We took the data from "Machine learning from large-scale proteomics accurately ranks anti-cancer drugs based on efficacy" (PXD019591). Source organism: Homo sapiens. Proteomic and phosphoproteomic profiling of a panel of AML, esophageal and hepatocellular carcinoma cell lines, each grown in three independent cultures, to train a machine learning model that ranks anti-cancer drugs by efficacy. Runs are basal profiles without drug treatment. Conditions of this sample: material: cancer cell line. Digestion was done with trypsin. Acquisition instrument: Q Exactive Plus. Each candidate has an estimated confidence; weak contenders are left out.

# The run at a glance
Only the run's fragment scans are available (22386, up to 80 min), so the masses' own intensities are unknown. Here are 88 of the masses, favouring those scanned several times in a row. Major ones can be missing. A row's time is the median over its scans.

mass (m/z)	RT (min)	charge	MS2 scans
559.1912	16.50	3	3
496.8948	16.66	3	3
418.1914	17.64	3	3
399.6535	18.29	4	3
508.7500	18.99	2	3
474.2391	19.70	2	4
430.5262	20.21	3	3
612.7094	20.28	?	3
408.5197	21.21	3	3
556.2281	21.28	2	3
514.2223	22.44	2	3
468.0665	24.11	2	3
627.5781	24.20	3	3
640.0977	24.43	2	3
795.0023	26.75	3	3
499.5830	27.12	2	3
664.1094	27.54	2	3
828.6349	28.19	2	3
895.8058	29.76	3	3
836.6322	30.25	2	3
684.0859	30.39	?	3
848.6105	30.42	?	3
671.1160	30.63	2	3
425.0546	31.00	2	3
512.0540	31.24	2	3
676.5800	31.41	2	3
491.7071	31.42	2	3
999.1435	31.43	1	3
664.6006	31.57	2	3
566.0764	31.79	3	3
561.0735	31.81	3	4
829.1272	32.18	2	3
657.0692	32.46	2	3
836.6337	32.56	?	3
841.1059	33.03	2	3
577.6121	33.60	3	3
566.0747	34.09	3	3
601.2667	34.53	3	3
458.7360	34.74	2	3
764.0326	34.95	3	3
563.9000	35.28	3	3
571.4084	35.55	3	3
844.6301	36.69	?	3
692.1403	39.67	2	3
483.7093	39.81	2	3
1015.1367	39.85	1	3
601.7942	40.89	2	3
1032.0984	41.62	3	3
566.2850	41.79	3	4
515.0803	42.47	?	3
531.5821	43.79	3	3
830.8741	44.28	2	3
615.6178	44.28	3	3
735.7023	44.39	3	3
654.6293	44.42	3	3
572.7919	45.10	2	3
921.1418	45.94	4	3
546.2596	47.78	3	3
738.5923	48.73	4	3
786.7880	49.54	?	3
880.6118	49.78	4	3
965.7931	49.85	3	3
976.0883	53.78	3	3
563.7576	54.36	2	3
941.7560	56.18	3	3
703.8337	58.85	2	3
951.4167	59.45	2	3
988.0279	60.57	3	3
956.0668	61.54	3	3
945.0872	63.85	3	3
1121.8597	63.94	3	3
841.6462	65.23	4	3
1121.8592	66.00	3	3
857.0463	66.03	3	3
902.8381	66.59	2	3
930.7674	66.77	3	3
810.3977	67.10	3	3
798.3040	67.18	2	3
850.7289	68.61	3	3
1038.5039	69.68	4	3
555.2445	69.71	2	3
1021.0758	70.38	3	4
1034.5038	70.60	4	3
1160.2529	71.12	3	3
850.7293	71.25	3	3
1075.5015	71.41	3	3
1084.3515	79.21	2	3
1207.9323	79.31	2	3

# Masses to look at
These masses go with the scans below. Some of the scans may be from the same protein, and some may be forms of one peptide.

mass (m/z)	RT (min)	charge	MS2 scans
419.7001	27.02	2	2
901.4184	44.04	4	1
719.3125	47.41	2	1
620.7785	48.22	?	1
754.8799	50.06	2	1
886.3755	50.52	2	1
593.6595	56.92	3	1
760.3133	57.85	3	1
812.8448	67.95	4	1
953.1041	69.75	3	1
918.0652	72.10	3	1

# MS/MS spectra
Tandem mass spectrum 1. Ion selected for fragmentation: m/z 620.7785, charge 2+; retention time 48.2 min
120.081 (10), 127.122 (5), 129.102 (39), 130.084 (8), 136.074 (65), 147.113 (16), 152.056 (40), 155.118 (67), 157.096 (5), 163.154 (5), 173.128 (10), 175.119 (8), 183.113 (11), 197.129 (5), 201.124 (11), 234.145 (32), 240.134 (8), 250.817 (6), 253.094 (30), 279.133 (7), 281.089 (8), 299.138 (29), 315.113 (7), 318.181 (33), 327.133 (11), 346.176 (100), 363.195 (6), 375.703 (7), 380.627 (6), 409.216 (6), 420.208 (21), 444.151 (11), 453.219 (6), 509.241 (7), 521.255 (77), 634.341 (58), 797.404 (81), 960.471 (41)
Ranked matches: {"S[Phospho]IYYITGESK": 0.99}
Source protein: Heat shock protein HSP 90-beta (HSP90AB1, P08238) (or a close relative)
Explained peaks: y1-H2O at 129.102 | y1-NH3 at 130.084 | Imm-Y at 136.074 | y1 at 147.113 | b2-H3PO4 at 183.113 | y2 at 234.145 | a2 at 253.094 | b2 at 281.089 | internal-YY-CO at 299.138 | internal-YY at 327.133 | b3-H3PO4 at 346.176 | y4 at 420.208 | b3 at 444.151 | b4-H3PO4 at 509.241 | y5 at 521.255 | y6 at 634.341 | y7 at 797.404 | y8 at 960.471

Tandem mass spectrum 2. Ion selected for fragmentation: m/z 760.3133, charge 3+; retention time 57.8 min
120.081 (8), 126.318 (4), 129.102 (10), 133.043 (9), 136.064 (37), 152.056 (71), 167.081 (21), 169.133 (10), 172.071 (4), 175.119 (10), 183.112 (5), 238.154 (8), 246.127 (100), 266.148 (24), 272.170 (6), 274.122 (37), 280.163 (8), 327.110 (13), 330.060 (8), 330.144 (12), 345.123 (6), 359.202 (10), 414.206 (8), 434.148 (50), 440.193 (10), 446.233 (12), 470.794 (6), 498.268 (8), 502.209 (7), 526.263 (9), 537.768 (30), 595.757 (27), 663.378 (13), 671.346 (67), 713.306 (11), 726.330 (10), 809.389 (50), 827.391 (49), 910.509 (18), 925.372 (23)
Ranked matches: {"C[Carbamidomethyl]IC[Carbamidomethyl]PSLPYS[Phospho]PVSS[Phospho]PQSSPR": 0.85, "C[Carbamidomethyl]IC[Carbamidomethyl]PSLPYS[Phospho]PVS[Phospho]SPQSSPR": 0.10}
Source protein: Calcium/calmodulin-dependent protein kinase kinase 2 (CAMKK2, Q96RR4)
Explained peaks, assuming the first: a1 at 133.043 | y1 at 175.119 | a2 at 246.127 | y2 at 272.170 | b2 at 274.122 | internal-C[Carbamidomethyl]PS-H2O at 327.110 | internal-C[Carbamidomethyl]PS at 345.123 | y3 at 359.202 | y8-H3PO4++ at 414.206 | b3 at 434.148 | y4 at 446.233 | y11-H3PO4++ at 595.757 | y6 at 671.346 | b6-H2O at 713.306 | y8-H3PO4 at 827.391 | y8 at 925.372

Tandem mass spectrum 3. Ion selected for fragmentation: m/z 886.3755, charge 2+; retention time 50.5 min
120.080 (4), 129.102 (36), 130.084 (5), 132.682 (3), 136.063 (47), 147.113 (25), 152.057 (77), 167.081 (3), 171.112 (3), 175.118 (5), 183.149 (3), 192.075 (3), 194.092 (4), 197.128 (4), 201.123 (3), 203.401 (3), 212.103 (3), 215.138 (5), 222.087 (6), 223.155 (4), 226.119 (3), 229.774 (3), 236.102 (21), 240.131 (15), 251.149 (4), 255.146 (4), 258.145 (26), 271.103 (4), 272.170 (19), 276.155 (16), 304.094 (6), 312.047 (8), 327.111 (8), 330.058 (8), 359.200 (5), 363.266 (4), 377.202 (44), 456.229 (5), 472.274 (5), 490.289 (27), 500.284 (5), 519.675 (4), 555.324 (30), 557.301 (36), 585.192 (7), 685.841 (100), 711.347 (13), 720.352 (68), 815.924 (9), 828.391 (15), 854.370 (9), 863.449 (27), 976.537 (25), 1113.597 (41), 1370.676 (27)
Ranked matches: {"M[Oxidation]SS[Phospho]PC[Carbamidomethyl]HIEMILTEK": 0.95}
Source protein: Large ribosomal subunit protein uL22 (RPL17, P18621)
Explained peaks: y1-H2O at 129.102 | y1 at 147.113 | internal-LT-H2O at 197.128 | internal-LT at 215.138 | internal-HI-CO at 223.155 | internal-HI at 251.149 | y2-H2O at 258.145 | y2 at 276.155 | b3-H3PO4 at 304.094 | y3 at 377.202 | y4-H2O at 472.274 | y4 at 490.289 | b8++ at 519.675 | y9++ at 557.301 | b9++ at 585.192 | y11++ at 685.841 | y12-H3PO4++ at 720.352 | y7 at 863.449 | y8 at 976.537 | y9 at 1113.597 | y11 at 1370.676

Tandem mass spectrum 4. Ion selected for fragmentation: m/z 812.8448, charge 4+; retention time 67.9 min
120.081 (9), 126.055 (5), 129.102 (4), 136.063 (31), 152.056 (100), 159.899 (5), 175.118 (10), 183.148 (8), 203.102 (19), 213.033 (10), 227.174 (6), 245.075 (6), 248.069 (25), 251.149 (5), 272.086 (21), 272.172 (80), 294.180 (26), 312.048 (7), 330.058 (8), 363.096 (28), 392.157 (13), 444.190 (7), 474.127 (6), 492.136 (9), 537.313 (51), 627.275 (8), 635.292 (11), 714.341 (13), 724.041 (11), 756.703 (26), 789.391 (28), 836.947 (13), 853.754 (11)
Ranked matches: {"SC[Carbamidomethyl]DEPLT[Phospho]PPPHS[Phospho]PTSMLQLIHDPVS[Phospho]PR": 0.70, "SC[Carbamidomethyl]DEPLTPPPHS[Phospho]PTS[Phospho]MLQLIHDPVS[Phospho]PR": 0.05}
Source protein: Lysine-specific demethylase 2A (KDM2A, Q9Y2K7), if the peptide is right
Explained peaks, assuming the first: y1 at 175.118 | internal-LI at 227.174 | internal-DE at 245.075 | b2 at 248.069 | internal-IH at 251.149 | y2 at 272.172 | b3 at 363.096 | internal-PLT[Phospho] at 392.157 | y7++ at 444.190 | b4-H2O at 474.127 | b4 at 492.136 | y5-H3PO4 at 537.313 | y5 at 635.292 | y7-H3PO4 at 789.391 | y15-H3PO4++ at 836.947

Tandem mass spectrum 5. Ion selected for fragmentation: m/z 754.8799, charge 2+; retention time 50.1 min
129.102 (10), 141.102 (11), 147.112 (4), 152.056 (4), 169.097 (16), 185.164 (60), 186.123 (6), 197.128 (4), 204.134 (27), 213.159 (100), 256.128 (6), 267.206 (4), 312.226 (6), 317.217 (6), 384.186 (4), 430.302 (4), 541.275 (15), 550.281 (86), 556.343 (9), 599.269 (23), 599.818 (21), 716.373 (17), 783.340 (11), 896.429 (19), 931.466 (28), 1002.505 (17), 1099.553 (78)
Ranked matches: {"LVVPASQC[Carbamidomethyl]GS[Phospho]LIGK": 0.98}
Source protein: Poly(rC)-binding protein 2 (PCBP2, Q15366) (or a close relative)
Explained peaks: y1-H2O at 129.102 | internal-PA-CO at 141.102 | y1 at 147.112 | internal-PA at 169.097 | a2 at 185.164 | y2-H2O at 186.123 | internal-VP at 197.128 | y2 at 204.134 | b2 at 213.159 | internal-PAS at 256.128 | b3 at 312.226 | y3 at 317.217 | internal-PASQ at 384.186 | y4 at 430.302 | y11-H3PO4++ at 550.281 | y6-H3PO4 at 556.343 | y11++ at 599.269 | y12-H3PO4++ at 599.818 | y7-H3PO4 at 716.373 | y9-H3PO4 at 931.466 | y10-H3PO4 at 1002.505 | y11-H3PO4 at 1099.553

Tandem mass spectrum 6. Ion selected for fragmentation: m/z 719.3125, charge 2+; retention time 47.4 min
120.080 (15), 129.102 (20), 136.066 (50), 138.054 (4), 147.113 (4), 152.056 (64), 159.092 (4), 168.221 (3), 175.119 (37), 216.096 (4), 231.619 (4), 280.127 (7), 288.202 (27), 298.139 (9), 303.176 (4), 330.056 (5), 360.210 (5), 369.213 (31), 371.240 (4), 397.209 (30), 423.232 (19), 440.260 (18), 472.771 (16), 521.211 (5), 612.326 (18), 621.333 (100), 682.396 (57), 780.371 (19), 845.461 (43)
Ranked matches: {"[Gln->pyro-Glu]-QSVVYGGKS[Phospho]T[Phospho]IR": 0.75, "[Gln->pyro-Glu]-QSVVY[Phospho]GGKST[Phospho]IR": 0.15, "[Gln->pyro-Glu]-QSVVY[Phospho]GGKS[Phospho]TIR": 0.05}
Source protein: U4/U6 small nuclear ribonucleoprotein Prp31 (PRPF31, Q8WWY3)
Explained peaks, assuming the first: y1 at 175.119 | b3-H2O at 280.127 | y2 at 288.202 | b3 at 298.139 | a4 at 369.213 | y3-H3PO4 at 371.240 | b4 at 397.209 | y8++ at 521.211 | y7-H3PO4 at 780.371

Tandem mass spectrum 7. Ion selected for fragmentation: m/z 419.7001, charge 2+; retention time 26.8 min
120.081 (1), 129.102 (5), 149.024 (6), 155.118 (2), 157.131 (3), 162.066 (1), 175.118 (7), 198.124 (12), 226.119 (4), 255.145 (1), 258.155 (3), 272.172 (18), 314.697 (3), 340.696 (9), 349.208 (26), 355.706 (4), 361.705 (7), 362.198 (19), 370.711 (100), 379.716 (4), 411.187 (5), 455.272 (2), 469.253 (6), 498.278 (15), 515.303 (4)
Ranked matches: {"SRVGS[Phospho]PR": 0.50, "S[Phospho]RVGSPR": 0.40}
Source protein: Astrotactin-1 (ASTN1, O14525)
Explained peaks, assuming the first: y1 at 175.118 | y2-NH3 at 255.145 | y2 at 272.172 | prec-H3PO4++ at 370.711 | prec-NH3++ at 411.187 | b5-H3PO4 at 469.253

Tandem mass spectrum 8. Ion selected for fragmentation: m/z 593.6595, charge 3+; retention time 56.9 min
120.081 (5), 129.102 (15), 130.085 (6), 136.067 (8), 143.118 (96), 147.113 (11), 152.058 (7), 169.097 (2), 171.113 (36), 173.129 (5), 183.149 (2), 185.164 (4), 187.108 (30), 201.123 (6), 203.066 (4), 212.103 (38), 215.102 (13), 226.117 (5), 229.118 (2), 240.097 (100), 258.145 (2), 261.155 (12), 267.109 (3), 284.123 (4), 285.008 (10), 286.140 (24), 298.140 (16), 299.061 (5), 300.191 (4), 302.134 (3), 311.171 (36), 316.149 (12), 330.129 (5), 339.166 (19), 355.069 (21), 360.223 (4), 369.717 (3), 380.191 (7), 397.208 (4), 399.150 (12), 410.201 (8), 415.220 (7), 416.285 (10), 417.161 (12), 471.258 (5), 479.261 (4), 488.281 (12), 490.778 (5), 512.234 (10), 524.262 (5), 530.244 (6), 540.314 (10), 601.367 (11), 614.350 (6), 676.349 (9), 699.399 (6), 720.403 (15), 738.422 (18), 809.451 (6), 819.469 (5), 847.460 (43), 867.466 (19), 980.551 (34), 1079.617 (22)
Ranked matches: {"GLDVDSLVIEHIQVNK": 0.99}
Source protein: Large ribosomal subunit protein uL22 (RPL17, P18621)
Explained peaks: y1-H2O at 129.102 | y1-NH3 at 130.085 | a2 at 143.118 | y1 at 147.113 | b2 at 171.113 | a3 at 258.145 | y2 at 261.155 | internal-VDS-H2O at 284.123 | b3 at 286.140 | internal-DSL-H2O at 298.140 | internal-SLV at 300.191 | internal-VDS at 302.134 | internal-DSL at 316.149 | internal-DVD at 330.129 | y3 at 360.223 | y6++ at 369.717 | internal-IEH at 380.191 | internal-VDSL at 415.220 | internal-DVDS at 417.161 | y4-NH3 at 471.258 | internal-VIEH at 479.261 | y4 at 488.281 | y8++ at 490.778 | y9++ at 540.314 | y5 at 601.367 | y6 at 738.422 | y7 at 867.466 | y8 at 980.551 | y9 at 1079.617

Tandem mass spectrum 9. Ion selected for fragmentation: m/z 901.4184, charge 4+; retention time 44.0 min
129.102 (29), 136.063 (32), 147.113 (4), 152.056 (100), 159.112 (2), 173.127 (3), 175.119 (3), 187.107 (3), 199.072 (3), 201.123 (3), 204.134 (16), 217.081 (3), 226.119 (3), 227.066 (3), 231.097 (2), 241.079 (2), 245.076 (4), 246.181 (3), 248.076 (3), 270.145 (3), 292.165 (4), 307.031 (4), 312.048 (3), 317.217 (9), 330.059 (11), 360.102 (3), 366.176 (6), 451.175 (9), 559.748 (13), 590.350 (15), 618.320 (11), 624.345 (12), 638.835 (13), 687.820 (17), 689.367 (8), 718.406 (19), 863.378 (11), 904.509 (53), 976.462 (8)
Ranked matches: {"MSHSSSGSASLSQVS[Phospho]PGKETDQTETVSVQSSVLGK": 0.15, "MSHS[Phospho]SSGSASLSQVSPGKETDQTETVSVQSSVLGK": 0.05, "MSHSS[Phospho]SGSASLSQVSPGKETDQTETVSVQSSVLGK": 0.05, "MS[Phospho]HSSSGSASLSQVSPGKETDQTETVSVQSSVLGK": 0.05}
Source protein: Transcription factor SPT20 homolog (SUPT20H, Q8NEM7), if the peptide is right
Explained peaks, assuming the first: y1-H2O at 129.102 | y1 at 147.113 | y3++ at 159.112 | y2-NH3 at 187.107 | y2 at 204.134 | y3 at 317.217 | b10-H2O++ at 451.175 | y6 at 590.350 | y7 at 718.406 | y9 at 904.509

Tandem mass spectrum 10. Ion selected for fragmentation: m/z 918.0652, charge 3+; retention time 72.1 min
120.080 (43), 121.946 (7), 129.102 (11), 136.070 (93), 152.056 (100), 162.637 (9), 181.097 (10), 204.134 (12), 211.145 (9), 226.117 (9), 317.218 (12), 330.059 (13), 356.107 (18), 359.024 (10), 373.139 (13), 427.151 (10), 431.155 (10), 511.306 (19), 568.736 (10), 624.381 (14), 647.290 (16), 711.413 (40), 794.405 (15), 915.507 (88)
Ranked matches: {"MS[Phospho]FGEIEEDAYQEDLGFSLGHLGK": 0.85, "MSFGEIEEDAY[Phospho]QEDLGFSLGHLGK": 0.05}
Source protein: U4/U6 small nuclear ribonucleoprotein Prp31 (PRPF31, Q8WWY3)
Explained peaks, assuming the first: Imm-F at 120.080 | y1-H2O at 129.102 | y2 at 204.134 | y3 at 317.218 | y5 at 511.306 | y6 at 624.381 | b6-H3PO4 at 647.290 | y7 at 711.413 | y9 at 915.507

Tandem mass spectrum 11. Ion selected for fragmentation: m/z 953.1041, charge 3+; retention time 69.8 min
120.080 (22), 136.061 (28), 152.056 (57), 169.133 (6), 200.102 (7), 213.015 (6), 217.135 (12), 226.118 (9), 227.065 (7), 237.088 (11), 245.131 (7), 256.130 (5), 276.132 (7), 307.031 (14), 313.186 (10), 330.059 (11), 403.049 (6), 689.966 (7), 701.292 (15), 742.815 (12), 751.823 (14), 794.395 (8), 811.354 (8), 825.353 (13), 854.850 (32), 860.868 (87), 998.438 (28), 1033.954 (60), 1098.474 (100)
Ranked matches: {"PEEVHHGEEEVETFAFQAEIAQLMS": 0.90}
Source protein: Heat shock protein HSP 90-beta (HSP90AB1, P08238)
Explained peaks: Imm-F at 120.080 | internal-QA at 200.102 | internal-LM-CO at 217.135 | y2 at 237.088 | internal-LM at 245.131 | internal-FQ at 276.132 | internal-IAQ at 313.186 | b12++ at 701.292 | b13-H2O++ at 742.815 | b13++ at 751.823 | b14++ at 825.353 | b15++ at 860.868 | b17++ at 998.438 | b18++ at 1033.954 | b19++ at 1098.474

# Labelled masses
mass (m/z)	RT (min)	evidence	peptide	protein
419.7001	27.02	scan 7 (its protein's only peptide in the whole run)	SRVGS[Phospho]PR (site uncertain)	ASTN1 (rests on one peptide)
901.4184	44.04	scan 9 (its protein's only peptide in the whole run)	MSHSSSGSASLSQVS[Phospho]PGKETDQTETVSVQSSVLGK (only a guess)	SUPT20H, if the peptide is right (rests on one peptide)
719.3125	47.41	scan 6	[Gln->pyro-Glu]-QSVVYGGKS[Phospho]T[Phospho]IR (site uncertain)	PRPF31
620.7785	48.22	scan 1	S[Phospho]IYYITGESK	HSP90AB1 (or a close relative)
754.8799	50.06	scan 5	LVVPASQC[Carbamidomethyl]GS[Phospho]LIGK	PCBP2 (or a close relative)
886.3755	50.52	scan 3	M[Oxidation]SS[Phospho]PC[Carbamidomethyl]HIEMILTEK	RPL17
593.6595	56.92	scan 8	GLDVDSLVIEHIQVNK	RPL17
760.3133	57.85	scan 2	C[Carbamidomethyl]IC[Carbamidomethyl]PSLPYS[Phospho]PVSS[Phospho]PQSSPR (site uncertain)	CAMKK2
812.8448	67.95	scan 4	SC[Carbamidomethyl]DEPLT[Phospho]PPPHS[Phospho]PTSMLQLIHDPVS[Phospho]PR (uncertain)	KDM2A, if the peptide is right
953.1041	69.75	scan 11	PEEVHHGEEEVETFAFQAEIAQLMS	HSP90AB1
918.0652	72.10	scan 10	MS[Phospho]FGEIEEDAYQEDLGFSLGHLGK (site uncertain)	PRPF31

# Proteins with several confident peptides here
- Scans 1 and 11: 2 peptides of Heat shock protein HSP 90-beta (HSP90AB1, P08238). These scans cover residues 2-26 and 482-491 of its 724 residues. 1 of the peptides could also come from a close relative.
- Scans 3 and 8: 2 peptides of Large ribosomal subunit protein uL22 (RPL17, P18621). These scans cover residues 106-121 and 140-153 of its 184 residues.
- Scans 6 and 10: 2 peptides of U4/U6 small nuclear ribonucleoprotein Prp31 (PRPF31, Q8WWY3). These scans cover residues 378-401 and 431-442 of its 499 residues.